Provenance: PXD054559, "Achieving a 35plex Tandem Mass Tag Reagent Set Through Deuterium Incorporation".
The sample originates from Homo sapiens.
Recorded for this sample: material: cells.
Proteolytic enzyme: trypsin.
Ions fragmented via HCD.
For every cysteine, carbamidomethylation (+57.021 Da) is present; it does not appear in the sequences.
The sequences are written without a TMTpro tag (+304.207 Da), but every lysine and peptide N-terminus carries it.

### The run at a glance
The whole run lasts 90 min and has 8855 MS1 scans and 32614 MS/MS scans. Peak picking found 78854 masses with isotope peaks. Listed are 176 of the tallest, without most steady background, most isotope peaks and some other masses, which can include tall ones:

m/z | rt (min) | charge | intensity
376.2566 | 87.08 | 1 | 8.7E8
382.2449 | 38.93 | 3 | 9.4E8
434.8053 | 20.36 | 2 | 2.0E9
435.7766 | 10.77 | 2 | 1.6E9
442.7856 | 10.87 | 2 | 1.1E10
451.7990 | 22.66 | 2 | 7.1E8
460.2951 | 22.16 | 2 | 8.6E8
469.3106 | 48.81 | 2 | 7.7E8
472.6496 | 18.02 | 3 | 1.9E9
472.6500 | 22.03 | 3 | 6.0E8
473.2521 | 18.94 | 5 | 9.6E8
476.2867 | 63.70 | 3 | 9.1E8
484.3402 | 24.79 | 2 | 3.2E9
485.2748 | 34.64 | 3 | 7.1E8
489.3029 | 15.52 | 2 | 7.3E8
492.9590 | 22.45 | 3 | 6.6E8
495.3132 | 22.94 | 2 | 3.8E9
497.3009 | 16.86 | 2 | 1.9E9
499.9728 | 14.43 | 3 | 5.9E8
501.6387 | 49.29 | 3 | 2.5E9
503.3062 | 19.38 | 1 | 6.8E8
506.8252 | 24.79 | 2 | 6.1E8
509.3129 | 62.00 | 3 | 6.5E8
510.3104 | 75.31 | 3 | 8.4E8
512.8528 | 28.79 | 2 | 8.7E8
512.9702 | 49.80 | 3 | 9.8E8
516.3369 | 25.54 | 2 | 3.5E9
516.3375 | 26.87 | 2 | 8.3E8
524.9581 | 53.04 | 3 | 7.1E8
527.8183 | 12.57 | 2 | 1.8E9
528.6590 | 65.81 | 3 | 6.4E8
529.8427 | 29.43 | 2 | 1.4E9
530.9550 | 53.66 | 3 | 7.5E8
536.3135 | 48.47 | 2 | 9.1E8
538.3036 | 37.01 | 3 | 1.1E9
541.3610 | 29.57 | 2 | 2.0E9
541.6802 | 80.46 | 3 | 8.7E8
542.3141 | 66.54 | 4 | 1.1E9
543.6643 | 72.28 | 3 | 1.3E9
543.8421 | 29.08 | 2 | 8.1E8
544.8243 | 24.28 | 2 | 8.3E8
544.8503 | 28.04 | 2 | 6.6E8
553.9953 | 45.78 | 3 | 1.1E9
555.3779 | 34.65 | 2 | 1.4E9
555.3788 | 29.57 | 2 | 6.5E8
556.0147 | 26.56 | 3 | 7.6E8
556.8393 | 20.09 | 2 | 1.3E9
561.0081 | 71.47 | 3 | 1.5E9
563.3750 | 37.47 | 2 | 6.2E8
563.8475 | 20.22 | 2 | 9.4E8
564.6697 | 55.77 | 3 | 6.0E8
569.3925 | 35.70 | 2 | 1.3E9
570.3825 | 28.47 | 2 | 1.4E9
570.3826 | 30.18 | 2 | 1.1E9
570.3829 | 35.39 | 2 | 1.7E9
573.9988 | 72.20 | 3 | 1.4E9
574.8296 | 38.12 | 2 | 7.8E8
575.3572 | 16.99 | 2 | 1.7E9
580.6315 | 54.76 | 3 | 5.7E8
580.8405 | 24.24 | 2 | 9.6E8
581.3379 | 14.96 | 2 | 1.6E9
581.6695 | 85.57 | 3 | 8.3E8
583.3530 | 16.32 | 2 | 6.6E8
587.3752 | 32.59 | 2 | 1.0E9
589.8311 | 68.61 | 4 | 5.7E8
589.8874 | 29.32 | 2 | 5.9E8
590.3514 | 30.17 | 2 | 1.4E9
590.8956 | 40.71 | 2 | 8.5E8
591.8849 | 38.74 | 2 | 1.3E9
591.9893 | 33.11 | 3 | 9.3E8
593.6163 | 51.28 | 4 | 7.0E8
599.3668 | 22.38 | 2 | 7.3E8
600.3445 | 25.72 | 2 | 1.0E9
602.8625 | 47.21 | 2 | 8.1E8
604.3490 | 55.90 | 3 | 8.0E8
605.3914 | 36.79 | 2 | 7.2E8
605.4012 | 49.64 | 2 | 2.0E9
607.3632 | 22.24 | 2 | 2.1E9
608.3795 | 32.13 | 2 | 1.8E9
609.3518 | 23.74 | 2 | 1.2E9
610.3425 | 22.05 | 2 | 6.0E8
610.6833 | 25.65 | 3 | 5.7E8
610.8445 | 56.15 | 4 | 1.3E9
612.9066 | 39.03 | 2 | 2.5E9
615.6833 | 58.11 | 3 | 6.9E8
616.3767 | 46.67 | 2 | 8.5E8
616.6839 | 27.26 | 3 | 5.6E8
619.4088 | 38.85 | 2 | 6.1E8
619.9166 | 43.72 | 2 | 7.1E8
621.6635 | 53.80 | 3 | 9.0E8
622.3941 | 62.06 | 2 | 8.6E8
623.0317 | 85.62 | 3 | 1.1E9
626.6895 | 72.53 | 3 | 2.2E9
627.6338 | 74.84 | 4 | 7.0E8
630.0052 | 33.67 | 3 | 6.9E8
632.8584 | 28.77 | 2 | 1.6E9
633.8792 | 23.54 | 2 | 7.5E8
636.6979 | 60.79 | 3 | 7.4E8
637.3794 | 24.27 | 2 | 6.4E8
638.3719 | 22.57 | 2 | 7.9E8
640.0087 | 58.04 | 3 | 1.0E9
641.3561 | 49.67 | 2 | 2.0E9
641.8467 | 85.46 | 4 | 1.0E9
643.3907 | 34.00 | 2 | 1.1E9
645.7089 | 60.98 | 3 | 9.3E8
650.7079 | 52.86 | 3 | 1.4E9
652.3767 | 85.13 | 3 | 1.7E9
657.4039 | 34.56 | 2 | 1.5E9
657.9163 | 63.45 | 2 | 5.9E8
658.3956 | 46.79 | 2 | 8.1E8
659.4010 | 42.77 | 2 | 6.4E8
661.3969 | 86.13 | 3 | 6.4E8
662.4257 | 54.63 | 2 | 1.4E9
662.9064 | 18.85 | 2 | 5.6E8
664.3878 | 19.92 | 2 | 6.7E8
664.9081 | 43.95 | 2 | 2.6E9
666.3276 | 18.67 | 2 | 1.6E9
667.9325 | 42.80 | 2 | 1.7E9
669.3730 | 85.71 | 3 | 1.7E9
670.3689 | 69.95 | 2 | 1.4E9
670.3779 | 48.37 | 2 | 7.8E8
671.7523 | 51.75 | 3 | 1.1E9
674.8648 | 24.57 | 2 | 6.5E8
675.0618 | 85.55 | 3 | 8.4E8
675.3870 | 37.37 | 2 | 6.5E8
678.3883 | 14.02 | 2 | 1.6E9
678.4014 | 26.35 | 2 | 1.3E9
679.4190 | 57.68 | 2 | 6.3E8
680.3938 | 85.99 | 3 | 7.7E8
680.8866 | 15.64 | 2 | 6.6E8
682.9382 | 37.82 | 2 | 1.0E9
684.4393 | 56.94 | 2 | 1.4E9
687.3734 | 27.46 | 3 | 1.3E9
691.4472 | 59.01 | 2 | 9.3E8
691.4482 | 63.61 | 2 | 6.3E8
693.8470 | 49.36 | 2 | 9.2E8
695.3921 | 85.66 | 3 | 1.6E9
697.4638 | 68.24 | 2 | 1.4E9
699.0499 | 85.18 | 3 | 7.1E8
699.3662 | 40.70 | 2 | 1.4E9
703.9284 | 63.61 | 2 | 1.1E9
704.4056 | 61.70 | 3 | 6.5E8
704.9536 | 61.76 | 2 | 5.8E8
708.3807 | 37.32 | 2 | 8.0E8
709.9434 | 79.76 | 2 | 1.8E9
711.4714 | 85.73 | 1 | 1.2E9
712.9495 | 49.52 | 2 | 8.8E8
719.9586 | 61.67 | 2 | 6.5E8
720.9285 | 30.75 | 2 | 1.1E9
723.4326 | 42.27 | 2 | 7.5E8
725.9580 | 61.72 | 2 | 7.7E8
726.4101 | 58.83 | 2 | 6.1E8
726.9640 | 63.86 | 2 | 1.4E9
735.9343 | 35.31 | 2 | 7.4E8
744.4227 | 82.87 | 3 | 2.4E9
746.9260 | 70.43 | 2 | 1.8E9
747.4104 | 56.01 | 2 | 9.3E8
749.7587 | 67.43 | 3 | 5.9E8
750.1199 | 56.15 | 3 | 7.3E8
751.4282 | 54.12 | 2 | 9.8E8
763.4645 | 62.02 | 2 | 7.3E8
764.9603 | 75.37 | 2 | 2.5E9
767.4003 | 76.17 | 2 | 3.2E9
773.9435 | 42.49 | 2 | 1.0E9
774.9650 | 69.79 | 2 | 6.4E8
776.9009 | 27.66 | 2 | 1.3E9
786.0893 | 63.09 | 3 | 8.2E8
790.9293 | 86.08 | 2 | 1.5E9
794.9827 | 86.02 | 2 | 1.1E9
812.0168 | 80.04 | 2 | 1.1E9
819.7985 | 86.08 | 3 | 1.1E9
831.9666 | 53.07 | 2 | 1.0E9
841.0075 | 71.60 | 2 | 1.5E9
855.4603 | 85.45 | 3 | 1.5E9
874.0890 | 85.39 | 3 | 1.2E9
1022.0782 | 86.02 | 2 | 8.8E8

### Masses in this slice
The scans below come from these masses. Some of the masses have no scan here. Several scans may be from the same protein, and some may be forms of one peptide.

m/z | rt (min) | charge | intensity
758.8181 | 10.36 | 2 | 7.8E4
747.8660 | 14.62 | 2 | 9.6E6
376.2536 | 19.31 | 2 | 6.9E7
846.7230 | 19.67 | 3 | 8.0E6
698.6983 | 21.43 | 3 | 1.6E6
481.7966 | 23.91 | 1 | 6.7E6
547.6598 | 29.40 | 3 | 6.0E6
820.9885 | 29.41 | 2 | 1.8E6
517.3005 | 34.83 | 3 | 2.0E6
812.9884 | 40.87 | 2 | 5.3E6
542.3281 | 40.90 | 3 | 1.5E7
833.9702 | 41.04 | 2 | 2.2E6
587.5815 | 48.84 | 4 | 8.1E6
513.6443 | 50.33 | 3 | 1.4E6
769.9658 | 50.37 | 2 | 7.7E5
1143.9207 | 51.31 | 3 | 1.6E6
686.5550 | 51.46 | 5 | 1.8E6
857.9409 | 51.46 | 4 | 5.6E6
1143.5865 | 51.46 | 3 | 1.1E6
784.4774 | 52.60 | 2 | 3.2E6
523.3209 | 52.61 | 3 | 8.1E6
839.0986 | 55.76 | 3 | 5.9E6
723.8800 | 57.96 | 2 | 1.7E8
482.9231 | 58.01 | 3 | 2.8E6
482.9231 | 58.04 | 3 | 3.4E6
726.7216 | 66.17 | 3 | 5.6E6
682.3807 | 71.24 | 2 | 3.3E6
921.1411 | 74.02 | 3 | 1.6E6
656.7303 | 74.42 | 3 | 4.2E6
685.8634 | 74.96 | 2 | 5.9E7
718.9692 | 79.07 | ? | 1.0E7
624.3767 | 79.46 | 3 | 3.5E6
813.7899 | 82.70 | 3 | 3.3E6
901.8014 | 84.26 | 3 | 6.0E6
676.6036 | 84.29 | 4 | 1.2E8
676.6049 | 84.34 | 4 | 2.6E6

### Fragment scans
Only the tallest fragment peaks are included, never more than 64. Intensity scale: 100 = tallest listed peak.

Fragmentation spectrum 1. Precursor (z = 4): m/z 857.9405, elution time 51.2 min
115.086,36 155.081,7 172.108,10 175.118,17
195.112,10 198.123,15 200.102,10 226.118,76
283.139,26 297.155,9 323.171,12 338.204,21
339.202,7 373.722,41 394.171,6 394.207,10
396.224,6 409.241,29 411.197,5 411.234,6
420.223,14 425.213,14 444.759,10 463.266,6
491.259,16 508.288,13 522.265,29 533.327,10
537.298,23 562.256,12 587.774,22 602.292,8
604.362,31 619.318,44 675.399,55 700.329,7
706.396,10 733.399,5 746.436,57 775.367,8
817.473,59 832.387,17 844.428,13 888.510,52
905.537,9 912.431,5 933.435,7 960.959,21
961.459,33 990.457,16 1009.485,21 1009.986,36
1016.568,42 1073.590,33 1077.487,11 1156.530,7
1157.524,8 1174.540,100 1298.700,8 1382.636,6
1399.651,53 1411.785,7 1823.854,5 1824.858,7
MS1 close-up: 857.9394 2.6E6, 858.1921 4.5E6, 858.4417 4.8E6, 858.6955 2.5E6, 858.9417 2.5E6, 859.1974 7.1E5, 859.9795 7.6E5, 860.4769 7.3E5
Best candidate: DLAAAAAQGPQLPPPQAQPQPSGTGGGVSGQDR, confident
Source protein: Interferon regulatory factor 2-binding protein 1 (IRF2BP1, Q8IU81)
Peak annotations: y13 1174.540 | internal PQ 226.118 | b6 817.473 | b5 746.436 | b4 675.399 | y15 1399.651 | b7 888.510 | internal PPPQAQ 619.318 | b8 1016.568 | y21^2+i 1009.986 | y20^2+i 961.459 | b9 1073.590 | b3 604.362 | internal PPQAQ 522.265 | internal QGP 283.139 | y13^2 587.774 | y21^2 1009.485 | y20^2 960.959 | y1 175.118 | y9 832.387 | y11 990.457 | internal PPPQA 491.259 | internal PQ-CO 198.123 | internal PPPQ 420.223 | internal PQAQ 425.213 | internal PPQ 323.171 | y5 562.256 | y12 1077.487 | b2 533.327 | internal PPQA 394.207 | internal AQ 200.102 | internal AQ-CO 172.108 | internal PP 195.112 | internal PQA 297.155 | b11 1298.700 | y13-NH3 1157.524 | y8 775.367 | internal GP 155.081 | y19+i 1824.858 | internal PQL 339.202 | y13-H2O 1156.530 | b12 1411.785 | y15^2 700.329 | y10 933.435 | internal GPQL 396.224 | y15-NH3 1382.636 | y19^2 912.431 | internal QGPQ 411.197 | y19 1823.854

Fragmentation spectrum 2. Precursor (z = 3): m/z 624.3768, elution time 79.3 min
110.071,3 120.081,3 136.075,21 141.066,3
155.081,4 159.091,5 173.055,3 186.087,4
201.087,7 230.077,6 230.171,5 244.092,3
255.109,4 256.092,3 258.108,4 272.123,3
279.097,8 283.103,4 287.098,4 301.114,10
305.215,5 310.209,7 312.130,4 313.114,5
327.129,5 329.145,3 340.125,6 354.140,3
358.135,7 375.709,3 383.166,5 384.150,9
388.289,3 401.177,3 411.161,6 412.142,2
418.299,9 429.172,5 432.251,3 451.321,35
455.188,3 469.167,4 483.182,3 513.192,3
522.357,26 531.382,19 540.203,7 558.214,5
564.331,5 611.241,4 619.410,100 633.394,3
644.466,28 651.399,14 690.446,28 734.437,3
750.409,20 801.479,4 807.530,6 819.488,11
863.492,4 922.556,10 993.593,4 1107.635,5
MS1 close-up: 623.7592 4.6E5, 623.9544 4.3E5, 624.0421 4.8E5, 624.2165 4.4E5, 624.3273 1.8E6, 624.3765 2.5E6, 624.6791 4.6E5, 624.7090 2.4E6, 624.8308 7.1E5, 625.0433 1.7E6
Best candidate: LLLYDANIEAK, confident
Source protein: Ankyrin repeat domain-containing protein 26 (ANKRD26, Q9UPS8)
Peak annotations: y1 451.321 | b3 644.466 | y2 522.357 | imm Y 136.075 | b2 531.382 | y3 651.399 | internal DAN 301.114 | b5 922.556 | b1 418.299 | b4 807.530 | intact tag 305.215 | b7 1107.635 | b6 993.593 | y3-H2O 633.394

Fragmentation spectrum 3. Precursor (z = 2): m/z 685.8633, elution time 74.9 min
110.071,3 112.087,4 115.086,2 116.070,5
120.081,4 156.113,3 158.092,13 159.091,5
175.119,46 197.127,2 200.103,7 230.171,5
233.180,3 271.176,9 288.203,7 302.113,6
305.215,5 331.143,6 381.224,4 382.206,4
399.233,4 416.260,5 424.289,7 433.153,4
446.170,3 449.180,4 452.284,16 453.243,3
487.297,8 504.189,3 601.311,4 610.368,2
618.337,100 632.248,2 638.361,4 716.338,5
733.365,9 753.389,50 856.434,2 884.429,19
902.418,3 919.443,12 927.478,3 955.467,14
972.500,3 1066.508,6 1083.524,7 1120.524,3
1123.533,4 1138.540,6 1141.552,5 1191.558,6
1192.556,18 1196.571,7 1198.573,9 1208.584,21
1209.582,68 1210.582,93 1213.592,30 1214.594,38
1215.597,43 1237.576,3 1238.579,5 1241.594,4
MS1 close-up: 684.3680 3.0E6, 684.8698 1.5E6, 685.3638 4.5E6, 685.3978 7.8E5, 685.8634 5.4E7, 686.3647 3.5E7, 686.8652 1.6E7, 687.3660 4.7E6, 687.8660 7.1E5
Best candidate: FWDMAQLR, confident
Source protein: WD repeat-containing protein 55 (WDR55, Q9H6Y2)
Peak annotations: y5 618.337 | b3 753.389 | y1 175.119 | b4 884.429 | b1 452.284 | b5 955.467 | y1-NH3 158.092 | y7 919.443 | y6 733.365 | y2-NH3 271.176 | y4 487.297 | a1 424.289 | y2 288.203 | b6 1083.524 | internal AQ 200.103 | internal MAQ 331.143 | internal WD 302.113 | imm W 159.091 | intact tag 305.215 | y6-NH3 716.338 | y3 416.260 | internal WDM 433.153 | b2 638.361 | imm F 120.081 | y5-NH3 601.311 | y3-NH3 399.233 | imm R-NH3 112.087 | internal DMAQ 446.170 | y7-NH3 902.418 | internal WDMA 504.189 | a2 610.368 | a4 856.434

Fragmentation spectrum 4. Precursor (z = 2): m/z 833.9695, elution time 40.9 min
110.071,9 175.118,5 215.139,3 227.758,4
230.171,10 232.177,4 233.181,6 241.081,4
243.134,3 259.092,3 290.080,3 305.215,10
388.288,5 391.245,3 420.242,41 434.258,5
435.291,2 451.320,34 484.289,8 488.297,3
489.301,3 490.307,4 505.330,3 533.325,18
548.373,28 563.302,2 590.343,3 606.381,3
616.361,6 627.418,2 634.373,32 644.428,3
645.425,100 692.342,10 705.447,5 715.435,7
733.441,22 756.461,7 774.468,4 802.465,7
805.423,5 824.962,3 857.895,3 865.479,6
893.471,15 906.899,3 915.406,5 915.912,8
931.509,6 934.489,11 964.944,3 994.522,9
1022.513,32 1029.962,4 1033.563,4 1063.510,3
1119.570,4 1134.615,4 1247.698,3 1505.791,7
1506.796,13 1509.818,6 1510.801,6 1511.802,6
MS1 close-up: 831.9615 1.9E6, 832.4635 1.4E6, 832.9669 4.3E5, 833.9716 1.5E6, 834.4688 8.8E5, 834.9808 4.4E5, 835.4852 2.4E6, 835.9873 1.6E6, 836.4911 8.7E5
Best candidate: DITVCEPPK, likely; alternatively DLTVCEPPK, unlikely
Source protein: Protein LSM14 homolog B (LSM14B, Q9BX40) (or a close relative)
Peak annotations (best match): y3 645.425 | b1 420.242 | y1 451.320 | b6 1022.513 | b3 634.373 | y2 548.373 | b4 733.441 | b2 533.325 | b5 893.471 | intact tag 305.215 | a6 994.522 | b4-H2O 715.435 | y4-H2O 756.461 | a5 865.479 | b3-H2O 616.361 | a4 705.447 | y6 1033.563 | b7 1119.570 | y7 1134.615 | y4 774.468 | a2 505.330 | a3 606.381 | internal CE 290.080 | y8 1247.698 | internal IT 215.139 | p-H2O^2 824.962 | y3-H2O 627.418

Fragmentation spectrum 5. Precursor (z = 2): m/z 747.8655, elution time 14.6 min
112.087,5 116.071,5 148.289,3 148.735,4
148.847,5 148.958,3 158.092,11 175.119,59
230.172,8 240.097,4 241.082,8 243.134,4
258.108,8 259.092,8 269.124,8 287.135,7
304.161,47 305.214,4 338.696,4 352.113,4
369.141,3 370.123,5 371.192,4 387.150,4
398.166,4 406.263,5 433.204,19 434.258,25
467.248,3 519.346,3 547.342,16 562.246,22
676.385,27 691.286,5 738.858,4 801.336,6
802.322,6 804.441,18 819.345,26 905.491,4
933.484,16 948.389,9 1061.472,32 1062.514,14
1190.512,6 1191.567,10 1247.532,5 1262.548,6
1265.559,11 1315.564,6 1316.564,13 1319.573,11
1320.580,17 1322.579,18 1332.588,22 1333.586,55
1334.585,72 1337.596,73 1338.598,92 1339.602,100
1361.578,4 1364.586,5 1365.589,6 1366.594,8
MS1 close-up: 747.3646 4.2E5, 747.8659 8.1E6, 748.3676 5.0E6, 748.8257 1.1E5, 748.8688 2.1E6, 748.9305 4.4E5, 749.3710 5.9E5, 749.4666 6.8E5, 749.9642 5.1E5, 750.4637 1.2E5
Best candidate: ELEQEEEER, confident
Source protein: CREB-binding protein (CREBBP, Q92793) (or a close relative)
Peak annotations: y1 175.119 | y2 304.161 | y8 1061.472 | b3 676.385 | y6 819.345 | b1 434.258 | y4 562.246 | y3 433.204 | b4 804.441 | b2 547.342 | b5 933.484 | y1-NH3 158.092 | b7 1191.567 | y7 948.389 | y2-NH3 287.135 | y6-NH3 802.322 | y6-H2O 801.336 | y5 691.286 | imm R-NH3 112.087 | a1 406.263 | internal EQE 387.150 | a5 905.491 | internal LEQ 371.192 | intact tag 305.214 | p-H2O^2 738.858 | internal EQE-H2O 369.141 | a2 519.346

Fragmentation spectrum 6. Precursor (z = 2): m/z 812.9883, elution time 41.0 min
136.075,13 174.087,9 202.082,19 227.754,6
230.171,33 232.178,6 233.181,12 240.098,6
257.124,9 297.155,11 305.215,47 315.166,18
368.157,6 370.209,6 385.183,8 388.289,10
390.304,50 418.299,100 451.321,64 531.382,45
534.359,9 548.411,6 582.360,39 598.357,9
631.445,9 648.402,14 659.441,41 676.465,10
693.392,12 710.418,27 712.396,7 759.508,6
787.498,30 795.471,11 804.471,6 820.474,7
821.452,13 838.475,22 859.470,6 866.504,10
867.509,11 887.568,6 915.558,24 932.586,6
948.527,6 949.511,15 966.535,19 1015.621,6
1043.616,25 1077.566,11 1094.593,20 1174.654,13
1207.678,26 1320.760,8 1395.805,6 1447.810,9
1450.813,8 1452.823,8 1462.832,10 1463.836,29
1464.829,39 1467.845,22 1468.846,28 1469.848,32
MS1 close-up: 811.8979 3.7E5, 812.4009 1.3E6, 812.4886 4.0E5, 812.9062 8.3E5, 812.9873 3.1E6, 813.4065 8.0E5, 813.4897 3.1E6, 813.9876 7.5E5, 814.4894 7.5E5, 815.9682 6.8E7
Best candidate: ILQQQQMK, confident
Source protein: CREB-binding protein (CREBBP, Q92793)
Peak annotations: b1 418.299 | y1 451.321 | a1 390.304 | intact tag 305.215 | b2 531.382 | b3 659.441 | y2 582.360 | b4 787.498 | y3 710.418 | y7 1207.678 | b6 1043.616 | b5 915.558 | y4 838.475 | y6 1094.593 | y5 966.535 | y5-NH3 949.511 | y4-NH3 821.452 | b7 1174.654 | y3-NH3 693.392 | y6-NH3 1077.566 | a3 631.445 | internal QQ 257.124 | internal QQQ 385.183 | a6 1015.621 | a4 759.508 | a5 887.568 | p-NH3^2 804.471 | internal LQQ 370.209

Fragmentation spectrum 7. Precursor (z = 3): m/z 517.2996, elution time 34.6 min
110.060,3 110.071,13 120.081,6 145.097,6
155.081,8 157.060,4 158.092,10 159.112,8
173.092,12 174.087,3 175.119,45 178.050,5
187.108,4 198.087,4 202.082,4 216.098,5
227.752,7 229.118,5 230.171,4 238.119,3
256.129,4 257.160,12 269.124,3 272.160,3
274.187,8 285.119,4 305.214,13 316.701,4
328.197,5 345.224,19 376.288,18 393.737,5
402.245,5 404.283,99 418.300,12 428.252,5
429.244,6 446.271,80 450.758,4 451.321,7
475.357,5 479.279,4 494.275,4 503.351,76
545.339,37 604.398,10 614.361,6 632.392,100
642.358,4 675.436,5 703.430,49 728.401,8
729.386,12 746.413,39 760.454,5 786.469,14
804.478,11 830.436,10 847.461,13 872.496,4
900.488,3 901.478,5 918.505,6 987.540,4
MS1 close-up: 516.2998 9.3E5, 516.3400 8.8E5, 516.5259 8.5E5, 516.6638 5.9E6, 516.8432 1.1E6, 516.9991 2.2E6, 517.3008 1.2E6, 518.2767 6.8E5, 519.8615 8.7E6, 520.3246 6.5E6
Best candidate: VVEATNSVTAVR, confident
Source protein: Transcriptional regulator ATRX (ATRX, P46100)
Peak annotations: b3 632.392 | b1 404.283 | y4 446.271 | b2 503.351 | b4 703.430 | y1 175.119 | y7 746.413 | y5 545.339 | y3 345.224 | a1 376.288 | b5-H2O 786.469 | intact tag 305.214 | y8 847.461 | y7-NH3 729.386 | internal AT 173.092 | y2-NH3 257.160 | b5 804.478 | y8-NH3 830.436 | y1-NH3 158.092 | a3 604.398 | y2 274.187 | internal AT-H2O 155.081 | y7-H2O 728.401 | internal SV-CO 159.112 | y4-NH3 429.244 | y6-H2O 614.361 | internal AT-CO 145.097 | a2 475.357 | y3-NH3 328.197 | internal TN 216.098 | a4 675.436 | internal VE 229.118 | b7-H2O 987.540 | internal NS 202.082 | internal TN-H2O 198.087 | internal SV 187.108 | internal VTA 272.160 | internal NS-CO 174.087 | y9-H2O 900.488

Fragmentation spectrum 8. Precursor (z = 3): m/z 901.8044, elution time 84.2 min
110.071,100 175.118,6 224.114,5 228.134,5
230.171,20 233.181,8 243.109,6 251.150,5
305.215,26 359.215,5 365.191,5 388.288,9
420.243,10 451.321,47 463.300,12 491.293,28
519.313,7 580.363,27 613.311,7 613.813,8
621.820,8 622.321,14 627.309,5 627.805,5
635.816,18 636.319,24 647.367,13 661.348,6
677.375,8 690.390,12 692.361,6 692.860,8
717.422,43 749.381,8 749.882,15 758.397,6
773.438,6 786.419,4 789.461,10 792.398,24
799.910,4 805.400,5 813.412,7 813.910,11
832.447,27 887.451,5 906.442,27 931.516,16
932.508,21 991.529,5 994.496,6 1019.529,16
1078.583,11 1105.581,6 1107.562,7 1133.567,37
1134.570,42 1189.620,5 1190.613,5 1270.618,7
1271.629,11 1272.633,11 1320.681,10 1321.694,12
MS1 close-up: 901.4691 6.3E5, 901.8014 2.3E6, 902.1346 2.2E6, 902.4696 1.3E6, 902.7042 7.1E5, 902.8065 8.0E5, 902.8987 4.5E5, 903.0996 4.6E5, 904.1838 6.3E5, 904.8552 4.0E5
Best candidate: WWDNLNHLNQFVDHEK, confident
Source protein: Isopentenyl-diphosphate Delta-isomerase 1 (IDI1, Q13907)
Peak annotations: imm H 110.071 | y1 451.321 | y3 717.422 | b6+i 1134.570 | b6 1133.567 | b1 491.293 | y4 832.447 | y2 580.363 | b4 906.442 | intact tag 305.215 | b7^2+i 636.319 | b3 792.398 | b7^2 635.816 | y5 931.516 | b5 1019.529 | a1 463.300 | y8+i 1321.694 | b10^2+i 813.910 | b7+2i 1272.633 | b7+i 1271.629 | y6 1078.583 | y8 1320.681 | b2 677.375 | b9^2 749.381 | b8^2+i 692.860 | b7 1270.618 | b10^2 813.412 | internal NQ 243.109 | b8^2 692.361 | a6 1105.581 | y3^2 359.215 | internal HL 251.150 | b7-NH3^2+i 627.805 | internal LNH 365.191 | b7-NH3^2 627.309 | internal NL 228.134 | a5 991.529 | y7-NH3+i 1190.613 | y7-NH3 1189.620

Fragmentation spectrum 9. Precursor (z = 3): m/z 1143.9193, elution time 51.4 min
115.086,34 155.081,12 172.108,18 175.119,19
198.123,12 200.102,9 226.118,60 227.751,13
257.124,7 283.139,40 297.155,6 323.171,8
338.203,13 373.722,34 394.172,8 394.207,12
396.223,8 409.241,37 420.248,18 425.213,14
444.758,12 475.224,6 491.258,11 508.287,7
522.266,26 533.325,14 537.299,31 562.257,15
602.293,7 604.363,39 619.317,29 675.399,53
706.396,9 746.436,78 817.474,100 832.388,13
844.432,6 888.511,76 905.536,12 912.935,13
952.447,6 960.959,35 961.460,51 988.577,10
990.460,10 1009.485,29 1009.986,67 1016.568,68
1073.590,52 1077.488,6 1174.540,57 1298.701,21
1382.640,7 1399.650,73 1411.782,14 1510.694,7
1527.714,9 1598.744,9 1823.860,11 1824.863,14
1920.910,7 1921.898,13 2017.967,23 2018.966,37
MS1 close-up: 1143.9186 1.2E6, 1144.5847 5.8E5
Best candidate: DLAAAAAQGPQLPPPQAQPQPSGTGGGVSGQDR at M+1, probable
Source protein: Interferon regulatory factor 2-binding protein 1 (IRF2BP1, Q8IU81)
Peak annotations: b6 817.474 | b5 746.436 | b7 888.511 | y15 1399.650 | b8 1016.568 | y21^2+i 1009.986 | internal PQ 226.118 | y13 1174.540 | b4 675.399 | b9 1073.590 | y20^2+i 961.460 | internal QGP 283.139 | b3 604.363 | y21+i 2018.966 | y20^2 960.959 | internal PPPQAQ 619.317 | y21^2 1009.485 | internal PPQAQ 522.266 | y21 2017.967 | b11 1298.701 | y1 175.119 | internal AQ-CO 172.108 | y5 562.257 | b12 1411.782 | internal PQAQ 425.213 | y19+i 1824.863 | b2 533.325 | y9 832.388 | y20+i 1921.898 | internal PQ-CO 198.123 | internal GP 155.081 | internal PPQA 394.207 | y19 1823.860 | internal PPPQA 491.258 | a8 988.577 | y11 990.460 | internal AQ 200.102 | y17 1598.744 | y16 1527.714 | internal GPQL 396.223 | internal PPQ 323.171 | y16-NH3 1510.694 | y15-NH3 1382.640 | y20 1920.910 | internal AQG 257.124 | y20-NH3^2 952.447 | internal PQA 297.155 | y4 475.224 | y12 1077.488

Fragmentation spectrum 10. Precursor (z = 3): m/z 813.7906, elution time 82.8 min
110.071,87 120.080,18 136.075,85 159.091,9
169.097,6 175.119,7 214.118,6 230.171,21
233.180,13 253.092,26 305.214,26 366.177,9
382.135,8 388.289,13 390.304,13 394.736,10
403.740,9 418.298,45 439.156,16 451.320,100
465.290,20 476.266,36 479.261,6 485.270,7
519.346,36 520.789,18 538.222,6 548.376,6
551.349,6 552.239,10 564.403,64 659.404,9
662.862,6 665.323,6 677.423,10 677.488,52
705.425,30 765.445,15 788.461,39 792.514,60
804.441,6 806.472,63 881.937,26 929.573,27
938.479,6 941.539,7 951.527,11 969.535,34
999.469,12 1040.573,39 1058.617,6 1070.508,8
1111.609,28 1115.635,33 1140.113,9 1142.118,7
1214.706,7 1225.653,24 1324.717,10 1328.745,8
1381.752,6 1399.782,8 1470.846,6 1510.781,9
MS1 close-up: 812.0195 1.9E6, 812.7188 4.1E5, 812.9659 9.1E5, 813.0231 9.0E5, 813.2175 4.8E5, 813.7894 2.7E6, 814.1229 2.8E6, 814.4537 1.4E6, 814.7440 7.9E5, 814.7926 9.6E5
Best candidate: LTWTYAANVGEHDLLK, confident
Source protein: Intermembrane lipid transfer protein VPS13C (VPS13C, Q709C8)
Peak annotations: y1 451.320 | imm H 110.071 | imm Y 136.075 | y2 564.403 | b4 806.472 | y4 792.514 | y3 677.488 | b1 418.298 | b4-H2O 788.461 | b6 1040.573 | b2 519.346 | b5 969.535 | y7 1115.635 | b3 705.425 | b7 1111.609 | y5 929.573 | b13^2 881.937 | internal HD 253.092 | intact tag 305.214 | b8 1225.653 | y5^2 465.290 | internal GEHD 439.156 | a1 390.304 | b5-H2O 951.527 | b9 1324.717 | a3 677.423 | imm W 159.091 | b11 1510.781 | internal HDL 366.177 | y9 1328.745 | y10 1399.782 | internal EHD 382.135 | y8 1214.706 | a5 941.539 | internal NV 214.118 | y6 1058.617 | b14^2 938.479 | b10 1381.752 | internal HDLL 479.261

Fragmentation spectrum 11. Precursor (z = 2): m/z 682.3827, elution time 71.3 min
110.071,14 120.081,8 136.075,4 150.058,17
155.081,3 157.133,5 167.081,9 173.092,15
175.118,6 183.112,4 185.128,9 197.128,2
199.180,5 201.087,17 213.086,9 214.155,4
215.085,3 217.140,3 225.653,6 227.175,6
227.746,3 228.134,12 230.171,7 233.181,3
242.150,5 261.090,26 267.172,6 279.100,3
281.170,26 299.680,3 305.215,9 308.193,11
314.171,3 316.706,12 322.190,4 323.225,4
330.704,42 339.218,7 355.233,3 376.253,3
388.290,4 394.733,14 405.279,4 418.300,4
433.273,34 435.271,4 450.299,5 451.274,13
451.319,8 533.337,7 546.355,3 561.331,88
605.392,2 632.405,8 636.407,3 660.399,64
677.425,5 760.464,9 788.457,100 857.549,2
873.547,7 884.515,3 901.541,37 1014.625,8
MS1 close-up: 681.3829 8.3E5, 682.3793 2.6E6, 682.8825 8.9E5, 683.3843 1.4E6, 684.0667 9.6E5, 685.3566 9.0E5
Best candidate: QQVQLLAEM, confident
Source protein: Isopentenyl-diphosphate Delta-isomerase 1 (IDI1, Q13907)
Peak annotations: b4 788.457 | b2 561.331 | b3 660.399 | b5 901.541 | b1 433.273 | y2-H2O 261.090 | internal AE 201.087 | y1 150.058 | internal AE-CO 173.092 | internal QV 228.134 | intact tag 305.215 | internal LA 185.128 | a4 760.464 | a3 632.405 | b6 1014.625 | a5 873.547 | a2 533.337 | internal LL 227.175 | internal LA-CO 157.133 | internal LL-CO 199.180 | internal QL 242.150 | internal QL-CO 214.155 | a1 405.279 | b5-NH3 884.515 | internal LAE 314.171 | y2 279.100 | internal QLL 355.233

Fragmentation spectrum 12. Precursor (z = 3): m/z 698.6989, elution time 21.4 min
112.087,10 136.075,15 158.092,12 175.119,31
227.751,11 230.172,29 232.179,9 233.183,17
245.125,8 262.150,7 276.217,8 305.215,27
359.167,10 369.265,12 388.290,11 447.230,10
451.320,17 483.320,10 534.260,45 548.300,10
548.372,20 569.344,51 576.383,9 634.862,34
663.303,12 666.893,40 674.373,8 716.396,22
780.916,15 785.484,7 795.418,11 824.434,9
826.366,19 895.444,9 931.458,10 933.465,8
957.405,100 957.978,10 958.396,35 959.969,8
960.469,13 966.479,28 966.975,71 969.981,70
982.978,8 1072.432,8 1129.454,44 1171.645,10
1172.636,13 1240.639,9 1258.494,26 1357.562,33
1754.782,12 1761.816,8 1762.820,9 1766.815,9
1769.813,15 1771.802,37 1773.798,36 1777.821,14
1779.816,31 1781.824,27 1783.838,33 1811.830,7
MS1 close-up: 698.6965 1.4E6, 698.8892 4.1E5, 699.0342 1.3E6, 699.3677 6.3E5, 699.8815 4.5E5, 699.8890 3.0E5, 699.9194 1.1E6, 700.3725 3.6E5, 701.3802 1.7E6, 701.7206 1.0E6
Best candidate: KVEGDMYESANSR, confident
Source protein: CREB-binding protein (CREBBP, Q92793)
Peak annotations: y8 957.405 | b5^2 569.344 | y5 534.260 | y10 1129.454 | b6^2 634.862 | y12 1357.562 | y1 175.119 | intact tag 305.215 | y11 1258.494 | b7^2 716.396 | y7 826.366 | b8^2 780.916 | imm Y 136.075 | b1^2 369.265 | y1-NH3 158.092 | y6 663.303 | y4 447.230 | y3-NH3 359.167 | b3^2 483.320 | imm R-NH3 112.087 | b9^2 824.434 | y9 1072.432 | y2-NH3 245.125 | y2 262.150

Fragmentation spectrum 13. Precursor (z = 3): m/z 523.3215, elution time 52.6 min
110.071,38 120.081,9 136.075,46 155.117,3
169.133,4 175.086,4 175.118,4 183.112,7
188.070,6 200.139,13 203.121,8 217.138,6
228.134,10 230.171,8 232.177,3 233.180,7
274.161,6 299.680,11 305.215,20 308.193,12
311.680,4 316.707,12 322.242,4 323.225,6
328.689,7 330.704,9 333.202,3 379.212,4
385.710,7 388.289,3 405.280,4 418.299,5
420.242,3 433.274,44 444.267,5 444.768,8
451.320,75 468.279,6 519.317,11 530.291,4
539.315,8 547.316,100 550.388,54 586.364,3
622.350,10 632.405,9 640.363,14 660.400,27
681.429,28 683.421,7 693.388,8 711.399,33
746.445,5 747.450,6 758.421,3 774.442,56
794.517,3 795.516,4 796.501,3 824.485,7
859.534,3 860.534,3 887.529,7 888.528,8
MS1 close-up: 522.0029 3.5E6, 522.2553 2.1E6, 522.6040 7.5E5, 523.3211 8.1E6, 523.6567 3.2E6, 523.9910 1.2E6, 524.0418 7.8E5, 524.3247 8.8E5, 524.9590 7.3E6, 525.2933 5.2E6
Best candidate: QNINIMVK, confident
Source protein: Intermembrane lipid transfer protein VPS13C (VPS13C, Q709C8)
Peak annotations: b2 547.316 | y1 451.320 | b4 774.442 | y2 550.388 | b1 433.274 | y3 681.429 | b3 660.400 | intact tag 305.215 | internal NI-CO 200.139 | a2 519.317 | internal NI 228.134 | a3 632.405 | b5 887.529 | a4 746.445 | b2-NH3 530.291 | a1 405.280 | y4 794.517 | a5+i 860.534 | a5 859.534

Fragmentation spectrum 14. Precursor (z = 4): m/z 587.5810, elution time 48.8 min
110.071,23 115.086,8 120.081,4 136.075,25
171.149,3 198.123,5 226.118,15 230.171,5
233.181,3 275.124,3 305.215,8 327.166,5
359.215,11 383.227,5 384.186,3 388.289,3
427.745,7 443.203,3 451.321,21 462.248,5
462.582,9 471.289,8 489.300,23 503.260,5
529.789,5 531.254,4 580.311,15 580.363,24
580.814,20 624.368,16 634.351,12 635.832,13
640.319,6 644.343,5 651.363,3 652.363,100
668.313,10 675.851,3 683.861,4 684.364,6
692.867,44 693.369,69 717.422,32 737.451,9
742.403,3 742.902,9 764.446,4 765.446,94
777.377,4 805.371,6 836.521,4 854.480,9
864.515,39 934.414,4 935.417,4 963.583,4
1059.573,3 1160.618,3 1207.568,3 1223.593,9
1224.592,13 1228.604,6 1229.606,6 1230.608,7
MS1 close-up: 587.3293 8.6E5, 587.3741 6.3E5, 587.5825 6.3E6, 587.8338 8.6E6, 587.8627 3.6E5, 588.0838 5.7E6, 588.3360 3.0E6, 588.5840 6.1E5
Best candidate: PSYLVVPQTGFHHEK, confident
Source protein: Intermembrane lipid transfer protein VPS13C (VPS13C, Q709C8)
Peak annotations: b3 652.363 | b4 765.446 | y9^2+i 693.369 | y9^2 692.867 | b5 864.515 | y3 717.422 | imm Y 136.075 | y2 580.363 | imm H 110.071 | b2 489.300 | y1 451.321 | y7^2+i 580.814 | a3 624.368 | internal PQ 226.118 | y7^2 580.311 | y8-NH3^2 635.832 | b3-H2O 634.351 | y3^2 359.215 | internal PQTGFH 668.313 | y4 854.480 | a4 737.451 | intact tag 305.215 | b2-H2O 471.289 | y4^2 427.745 | y6^2 529.789 | internal PQ-CO 198.123 | internal PQT 327.166 | y8^2 644.343 | y9^3 462.248 | a5 836.521 | b6 963.583 | imm F 120.081 | internal PQTGF 531.254 | y9-H2O^2 683.861 | internal TGFH 443.203 | internal HH 275.124 | y10^2 742.403 | internal PQTG 384.186

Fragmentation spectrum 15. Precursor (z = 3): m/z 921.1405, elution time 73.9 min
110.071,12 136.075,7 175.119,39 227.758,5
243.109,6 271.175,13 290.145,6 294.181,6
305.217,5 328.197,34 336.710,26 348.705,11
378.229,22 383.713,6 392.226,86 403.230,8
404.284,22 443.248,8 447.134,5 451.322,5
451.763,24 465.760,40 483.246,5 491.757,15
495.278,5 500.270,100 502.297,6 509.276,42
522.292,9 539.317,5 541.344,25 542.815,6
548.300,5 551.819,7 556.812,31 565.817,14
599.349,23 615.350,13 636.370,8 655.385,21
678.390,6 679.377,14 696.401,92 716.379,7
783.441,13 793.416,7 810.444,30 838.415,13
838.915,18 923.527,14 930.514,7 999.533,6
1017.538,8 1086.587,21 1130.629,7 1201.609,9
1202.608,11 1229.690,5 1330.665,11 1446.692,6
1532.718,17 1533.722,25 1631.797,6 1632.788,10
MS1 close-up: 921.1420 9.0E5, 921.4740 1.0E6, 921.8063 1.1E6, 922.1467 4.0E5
Best candidate: VHNQFSLVSDEDYLNPPVIDR, confident
Source protein: Intermembrane lipid transfer protein VPS13C (VPS13C, Q709C8)
Peak annotations: b6-H2O^2 500.270 | y6 696.401 | b4^2 392.226 | b6^2 509.276 | b5^2 465.760 | y1 175.119 | b3^2 328.197 | b7-H2O^2 556.812 | y7 810.444 | y13+i 1533.722 | b2 541.344 | y5 599.349 | b1 404.284 | b3 655.385 | y9 1086.587 | b12^2+i 838.915 | y13 1532.718 | b7^2 565.817 | y6-NH3 679.377 | y8 923.527 | b2^2 271.175 | b8^2 615.350 | b4 783.441 | b12^2 838.415 | imm H 110.071 | y6^2 348.705 | y10+i 1202.608 | y11 1330.665 | y14+i 1632.788 | internal PPVID 522.292 | y10 1201.609 | b6 1017.538 | y3 403.230 | b10^2 716.379 | b5 930.514 | imm Y 136.075 | y7-NH3 793.416 | b7 1130.629 | y2 290.145 | y6-H2O 678.390 | b6-H2O 999.533 | internal NQ 243.109 | internal PPV 294.181 | y4 502.297 | y14 1631.797 | b4-NH3^2 383.713 | internal SDED 447.134 | b8 1229.690 | intact tag 305.217

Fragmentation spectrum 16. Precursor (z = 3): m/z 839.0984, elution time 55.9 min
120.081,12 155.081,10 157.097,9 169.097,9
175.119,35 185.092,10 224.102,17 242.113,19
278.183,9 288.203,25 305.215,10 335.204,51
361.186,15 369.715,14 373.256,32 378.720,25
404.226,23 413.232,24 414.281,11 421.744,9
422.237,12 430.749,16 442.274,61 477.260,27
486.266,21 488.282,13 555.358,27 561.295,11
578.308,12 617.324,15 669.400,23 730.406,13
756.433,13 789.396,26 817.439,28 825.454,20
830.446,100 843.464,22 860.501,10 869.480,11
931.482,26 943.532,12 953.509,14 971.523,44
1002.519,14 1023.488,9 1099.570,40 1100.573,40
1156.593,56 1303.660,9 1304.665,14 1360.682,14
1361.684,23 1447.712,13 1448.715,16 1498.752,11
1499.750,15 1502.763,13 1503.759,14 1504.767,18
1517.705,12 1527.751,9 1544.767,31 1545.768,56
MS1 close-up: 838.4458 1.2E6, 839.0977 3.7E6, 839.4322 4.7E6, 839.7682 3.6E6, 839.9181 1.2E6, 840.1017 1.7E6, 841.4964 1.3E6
Best candidate: HLNSSQPSGFGPANSLEDVVR, confident
Source protein: Rho GTPase-activating protein 29 (ARHGAP29, Q52LW3)
Peak annotations: b1 442.274 | y11 1156.593 | y15+i 1545.768 | b3^2 335.204 | b6 971.523 | y10+i 1100.573 | y10 1099.570 | y1 175.119 | y3 373.256 | y15 1544.767 | y7 817.439 | b6-H2O^2 477.260 | b2 555.358 | y8 931.482 | b4^2 378.720 | b5-H2O^2 413.232 | b3 669.400 | y13+i 1361.684 | b5 843.464 | b6^2 486.266 | b5-H2O 825.454 | internal PSG 242.113 | internal PSG-H2O 224.102 | y14+i 1448.715 | y5 617.324 | y12+i 1304.665 | b6-H2O 953.509 | y13 1360.682 | b4-H2O^2 369.715 | y9 1002.519 | y4 488.282 | y14 1447.712 | y6 730.406 | b4 756.433 | b5^2 422.237 | imm F 120.081 | a6 943.532 | b8^2 578.308 | a1 414.281 | internal PS 185.092 | internal GP 155.081 | intact tag 305.215 | b2^2 278.183 | y12 1303.660 | internal PA 169.097 | y15-NH3 1527.751 | internal PS-CO 157.097

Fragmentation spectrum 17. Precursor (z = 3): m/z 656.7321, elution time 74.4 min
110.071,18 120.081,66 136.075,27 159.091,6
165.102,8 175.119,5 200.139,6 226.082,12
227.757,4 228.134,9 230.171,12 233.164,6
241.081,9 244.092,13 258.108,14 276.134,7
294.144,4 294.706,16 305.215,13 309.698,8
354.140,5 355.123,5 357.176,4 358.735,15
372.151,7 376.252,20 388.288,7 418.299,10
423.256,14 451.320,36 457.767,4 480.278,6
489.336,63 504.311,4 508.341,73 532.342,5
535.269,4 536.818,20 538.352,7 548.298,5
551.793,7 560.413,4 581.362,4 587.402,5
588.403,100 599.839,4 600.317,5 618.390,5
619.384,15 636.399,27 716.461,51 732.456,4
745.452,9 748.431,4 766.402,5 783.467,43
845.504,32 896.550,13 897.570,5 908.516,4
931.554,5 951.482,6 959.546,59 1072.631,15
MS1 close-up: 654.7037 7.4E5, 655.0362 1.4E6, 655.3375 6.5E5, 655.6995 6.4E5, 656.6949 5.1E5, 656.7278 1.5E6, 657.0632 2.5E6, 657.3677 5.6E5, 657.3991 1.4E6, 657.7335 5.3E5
Best candidate: ALVQENIIFQGK, confident
Source protein: F-box only protein 10 (FBXO10, Q9UK96)
Peak annotations: b3 588.403 | y2 508.341 | imm F 120.081 | b2 489.336 | b6 959.546 | b4 716.461 | y4 783.467 | y1 451.320 | b5 845.504 | y3 636.399 | b1 376.252 | b7 1072.631 | internal QE 258.108 | intact tag 305.215 | y5 896.550 | internal EN 244.092 | internal EN-H2O 226.082 | internal VQ 228.134 | internal QEN 372.151 | internal FQ 276.134 | internal VQ-CO 200.139 | a6 931.554 | internal QEN-H2O 354.140 | y3-H2O 618.390 | a3 560.413 | internal VQE 357.176

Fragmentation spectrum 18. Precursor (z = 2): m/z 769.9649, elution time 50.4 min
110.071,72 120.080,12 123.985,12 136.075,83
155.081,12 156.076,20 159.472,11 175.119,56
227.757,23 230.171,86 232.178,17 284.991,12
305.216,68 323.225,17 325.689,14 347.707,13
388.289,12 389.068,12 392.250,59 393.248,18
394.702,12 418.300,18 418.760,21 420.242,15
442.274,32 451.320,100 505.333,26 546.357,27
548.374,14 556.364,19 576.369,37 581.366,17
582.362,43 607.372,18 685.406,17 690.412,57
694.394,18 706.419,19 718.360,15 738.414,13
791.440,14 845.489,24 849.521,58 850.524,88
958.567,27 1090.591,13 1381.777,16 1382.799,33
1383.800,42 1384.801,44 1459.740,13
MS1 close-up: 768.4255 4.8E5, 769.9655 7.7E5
Best candidate: SLANPGLMK, probable
Source protein: Ankyrin repeat domain-containing protein 26 (ANKRD26, Q9UPS8)
Peak annotations: y1 451.320 | intact tag 305.216 | b1 392.250 | y5 849.521 | b4 690.412 | y2 582.362 | b3 576.369 | b2 505.333 | a3 548.374

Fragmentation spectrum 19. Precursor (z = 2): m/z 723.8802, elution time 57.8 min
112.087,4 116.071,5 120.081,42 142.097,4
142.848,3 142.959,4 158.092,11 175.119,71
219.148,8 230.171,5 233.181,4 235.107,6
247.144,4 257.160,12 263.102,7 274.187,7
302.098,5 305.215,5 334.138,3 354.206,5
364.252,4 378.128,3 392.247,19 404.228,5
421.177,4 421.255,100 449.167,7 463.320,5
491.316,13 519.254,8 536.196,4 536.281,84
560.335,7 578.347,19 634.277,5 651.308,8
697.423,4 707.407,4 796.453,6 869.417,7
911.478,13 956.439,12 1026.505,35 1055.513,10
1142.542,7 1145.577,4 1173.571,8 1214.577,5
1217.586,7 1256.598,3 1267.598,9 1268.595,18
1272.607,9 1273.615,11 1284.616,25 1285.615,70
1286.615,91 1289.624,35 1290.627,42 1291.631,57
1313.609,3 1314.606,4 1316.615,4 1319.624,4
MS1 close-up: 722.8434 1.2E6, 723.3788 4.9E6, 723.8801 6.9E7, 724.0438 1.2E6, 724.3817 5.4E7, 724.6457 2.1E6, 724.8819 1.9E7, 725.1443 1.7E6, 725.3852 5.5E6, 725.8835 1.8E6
Best candidate: SVSFADDFVR, confident
Source protein: Serpin H1 (SERPINH1, P50454)
Peak annotations: y3 421.255 | y4 536.281 | y1 175.119 | imm F 120.081 | b7 1026.505 | b3 578.347 | b1 392.247 | b6 911.478 | b2 491.316 | y8 956.439 | y2-NH3 257.160 | y1-NH3 158.092 | y9 1055.513 | b8 1173.571 | y5 651.308 | internal FV-CO 219.148 | y4-NH3 519.254 | y7 869.417 | y2 274.187 | internal DF 263.102 | internal FADD 449.167 | b3-H2O 560.335 | internal SF 235.107 | b5 796.453 | internal ADD 302.098 | a2 463.320 | intact tag 305.215 | y5-NH3 634.277 | y3-NH3 404.228 | internal FV 247.144 | a1 364.252 | a8 1145.577 | b4-H2O 707.407 | imm R-NH3 112.087 | internal DDF 378.128 | internal FAD 334.138

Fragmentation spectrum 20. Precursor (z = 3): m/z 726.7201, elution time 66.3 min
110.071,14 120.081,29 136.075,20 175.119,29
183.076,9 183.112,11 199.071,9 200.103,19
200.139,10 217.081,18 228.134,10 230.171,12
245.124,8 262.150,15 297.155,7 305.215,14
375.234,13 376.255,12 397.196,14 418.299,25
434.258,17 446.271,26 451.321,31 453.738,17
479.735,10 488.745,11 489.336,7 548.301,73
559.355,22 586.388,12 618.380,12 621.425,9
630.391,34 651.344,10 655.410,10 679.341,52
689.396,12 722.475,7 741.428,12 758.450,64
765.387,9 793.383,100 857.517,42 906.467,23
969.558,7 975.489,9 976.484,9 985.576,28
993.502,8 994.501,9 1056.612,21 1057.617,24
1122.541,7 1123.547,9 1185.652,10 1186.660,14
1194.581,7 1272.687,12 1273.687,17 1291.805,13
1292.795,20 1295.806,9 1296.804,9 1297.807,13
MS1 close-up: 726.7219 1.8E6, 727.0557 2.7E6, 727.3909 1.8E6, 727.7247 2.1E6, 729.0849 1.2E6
Best candidate: ENMNLSEAQVQALALSR, confident
Source protein: Transcriptional regulator ATRX (ATRX, P46100)
Peak annotations: b4 793.383 | b2 548.301 | y7 758.450 | b3 679.341 | y8 857.517 | y6 630.391 | y1 175.119 | y9 985.576 | y4 446.271 | y10+i 1057.617 | b5 906.467 | y5 559.355 | y10 1056.612 | internal AQ 200.103 | internal SE 217.081 | y12+i 1273.687 | b1 434.258 | y2 262.150 | intact tag 305.215 | y11+i 1186.660 | y3 375.234 | y7-NH3 741.428 | y12 1272.687 | internal NL 228.134 | internal NL-CO 200.139 | y11 1185.652 | a3 651.344 | b7+i 1123.547 | a4 765.387 | b6+i 994.501 | internal SE-H2O 199.071 | b6-H2O 975.489 | y2-NH3 245.124 | b6 993.502 | b7 1122.541

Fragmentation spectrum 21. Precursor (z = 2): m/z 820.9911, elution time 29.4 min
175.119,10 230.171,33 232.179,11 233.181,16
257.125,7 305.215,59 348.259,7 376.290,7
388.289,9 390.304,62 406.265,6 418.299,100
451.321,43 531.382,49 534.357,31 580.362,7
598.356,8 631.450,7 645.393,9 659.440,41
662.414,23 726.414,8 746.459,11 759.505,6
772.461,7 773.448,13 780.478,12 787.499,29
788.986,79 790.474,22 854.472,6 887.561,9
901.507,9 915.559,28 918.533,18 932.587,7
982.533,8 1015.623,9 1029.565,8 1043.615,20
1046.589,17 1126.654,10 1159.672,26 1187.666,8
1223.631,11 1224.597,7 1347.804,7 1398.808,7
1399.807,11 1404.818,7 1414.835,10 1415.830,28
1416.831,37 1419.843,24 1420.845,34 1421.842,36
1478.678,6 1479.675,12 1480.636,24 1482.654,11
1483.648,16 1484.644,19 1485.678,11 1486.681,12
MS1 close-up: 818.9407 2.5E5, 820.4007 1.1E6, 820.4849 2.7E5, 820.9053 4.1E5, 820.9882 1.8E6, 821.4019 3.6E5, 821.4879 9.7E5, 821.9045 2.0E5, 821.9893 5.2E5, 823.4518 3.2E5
Against scan 6, this peptide measures about 16.01 Da heavier. Shared peaks include that scan's b1, b2, b3, b4, b5, b6 and y1. Moved by the same mass: scan 6's y2 to 598.356, y3 to 726.414, y4 to 854.472, y5 to 982.533.
Best candidate: ILQQQQM(ox)K, probable
Source protein: CREB-binding protein (CREBBP, Q92793)
Peak annotations: b1 418.299 | p-CH4SO^2 788.986 | a1 390.304 | intact tag 305.215 | b2 531.382 | y1 451.321 | b3 659.440 | y2-CH4SO 534.357 | b4 787.499 | b5 915.559 | y7-CH4SO 1159.672 | y3-CH4SO 662.414 | y4-CH4SO 790.474 | b6 1043.615 | y5-CH4SO 918.533 | y6-CH4SO 1046.589 | b7-CH4SO 1126.654 | a6 1015.623 | a5 887.561 | y2 598.356 | y5 982.533 | y3 726.414 | a3 631.450 | a4 759.505 | y4 854.472

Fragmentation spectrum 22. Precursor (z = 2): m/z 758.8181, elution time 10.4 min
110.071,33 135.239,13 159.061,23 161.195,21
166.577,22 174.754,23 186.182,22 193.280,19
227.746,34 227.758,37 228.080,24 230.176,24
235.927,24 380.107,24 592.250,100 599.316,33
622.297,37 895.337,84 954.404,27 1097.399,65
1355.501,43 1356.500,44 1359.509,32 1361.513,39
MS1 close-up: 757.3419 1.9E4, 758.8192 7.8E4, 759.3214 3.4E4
Best candidate: DSDGMDEQCR, probable
Source protein: Transcriptional regulator ATRX (ATRX, P46100)
Peak annotations: y4 592.250 | y7 895.337 | y9 1097.399 | b3 622.297

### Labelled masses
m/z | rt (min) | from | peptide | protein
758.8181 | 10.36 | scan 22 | DSDGMDEQCR | ATRX
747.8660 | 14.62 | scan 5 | ELEQEEEER | CREBBP (or a close relative)
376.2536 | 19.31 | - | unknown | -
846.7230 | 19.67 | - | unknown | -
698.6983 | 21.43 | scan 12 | KVEGDMYESANSR | CREBBP
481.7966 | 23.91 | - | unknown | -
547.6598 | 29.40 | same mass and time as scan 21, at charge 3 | ILQQQQM(ox)K | CREBBP
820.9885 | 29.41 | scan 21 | ILQQQQM(ox)K | CREBBP
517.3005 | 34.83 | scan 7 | VVEATNSVTAVR | ATRX
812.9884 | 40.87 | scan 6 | ILQQQQMK | CREBBP
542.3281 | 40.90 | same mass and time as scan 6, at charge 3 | ILQQQQMK | CREBBP
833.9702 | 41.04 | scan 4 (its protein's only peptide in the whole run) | DITVCEPPK (I or L uncertain) | LSM14B (or a close relative) (rests on one peptide)
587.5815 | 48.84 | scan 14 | PSYLVVPQTGFHHEK | VPS13C
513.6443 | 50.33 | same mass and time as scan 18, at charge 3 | SLANPGLMK | ANKRD26
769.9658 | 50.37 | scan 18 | SLANPGLMK | ANKRD26
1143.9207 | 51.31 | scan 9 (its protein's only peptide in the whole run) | DLAAAAAQGPQLPPPQAQPQPSGTGGGVSGQDR at M+1 | IRF2BP1 (rests on one peptide)
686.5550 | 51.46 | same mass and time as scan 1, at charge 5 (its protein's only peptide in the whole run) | DLAAAAAQGPQLPPPQAQPQPSGTGGGVSGQDR | IRF2BP1 (rests on one peptide)
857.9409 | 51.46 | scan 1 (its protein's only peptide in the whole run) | DLAAAAAQGPQLPPPQAQPQPSGTGGGVSGQDR | IRF2BP1 (rests on one peptide)
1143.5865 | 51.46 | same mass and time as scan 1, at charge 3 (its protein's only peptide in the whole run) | DLAAAAAQGPQLPPPQAQPQPSGTGGGVSGQDR | IRF2BP1 (rests on one peptide)
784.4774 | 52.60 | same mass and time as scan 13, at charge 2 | QNINIMVK | VPS13C
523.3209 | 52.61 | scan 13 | QNINIMVK | VPS13C
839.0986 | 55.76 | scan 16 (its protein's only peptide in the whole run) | HLNSSQPSGFGPANSLEDVVR | ARHGAP29 (rests on one peptide)
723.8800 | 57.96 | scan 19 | SVSFADDFVR | SERPINH1
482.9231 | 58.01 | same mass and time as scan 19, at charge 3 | SVSFADDFVR | SERPINH1
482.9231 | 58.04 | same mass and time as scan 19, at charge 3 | SVSFADDFVR | SERPINH1
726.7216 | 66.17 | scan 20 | ENMNLSEAQVQALALSR | ATRX
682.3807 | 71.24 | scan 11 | QQVQLLAEM | IDI1
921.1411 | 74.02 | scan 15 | VHNQFSLVSDEDYLNPPVIDR | VPS13C
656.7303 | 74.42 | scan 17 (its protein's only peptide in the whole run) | ALVQENIIFQGK | FBXO10 (rests on one peptide)
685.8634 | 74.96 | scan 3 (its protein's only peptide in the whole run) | FWDMAQLR | WDR55 (rests on one peptide)
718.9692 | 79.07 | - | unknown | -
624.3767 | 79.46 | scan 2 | LLLYDANIEAK | ANKRD26
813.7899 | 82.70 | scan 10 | LTWTYAANVGEHDLLK | VPS13C
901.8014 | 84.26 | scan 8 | WWDNLNHLNQFVDHEK | IDI1
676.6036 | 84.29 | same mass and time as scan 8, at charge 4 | WWDNLNHLNQFVDHEK | IDI1
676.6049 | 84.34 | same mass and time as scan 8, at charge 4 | WWDNLNHLNQFVDHEK | IDI1

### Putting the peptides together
- Scans 2 and 18: 2 peptides of Ankyrin repeat domain-containing protein 26 (ANKRD26, Q9UPS8). These scans cover residues 165-175 and 351-359 of its 1710 residues.
- Scans 5, 6, 12 and 21: 3 peptides of CREB-binding protein (CREBBP, Q92793). These scans cover residues 635-647, 1555-1563 and 2295-2302 of its 2442 residues. 1 of the peptides could also come from a close relative.
- Scans 7, 20 and 22: 3 peptides of Transcriptional regulator ATRX (ATRX, P46100). These scans cover residues 212-221, 2335-2346 and 2360-2376 of its 2492 residues.
- Scans 8 and 11: 2 peptides of Isopentenyl-diphosphate Delta-isomerase 1 (IDI1, Q13907). These scans cover residues 12-20 and 208-223 of its 227 residues.
- Scans 10, 13, 14 and 15: 4 peptides of Intermembrane lipid transfer protein VPS13C (VPS13C, Q709C8). These scans cover residues 696-710, 1271-1291, 2191-2198 and 3020-3035 of its 3753 residues.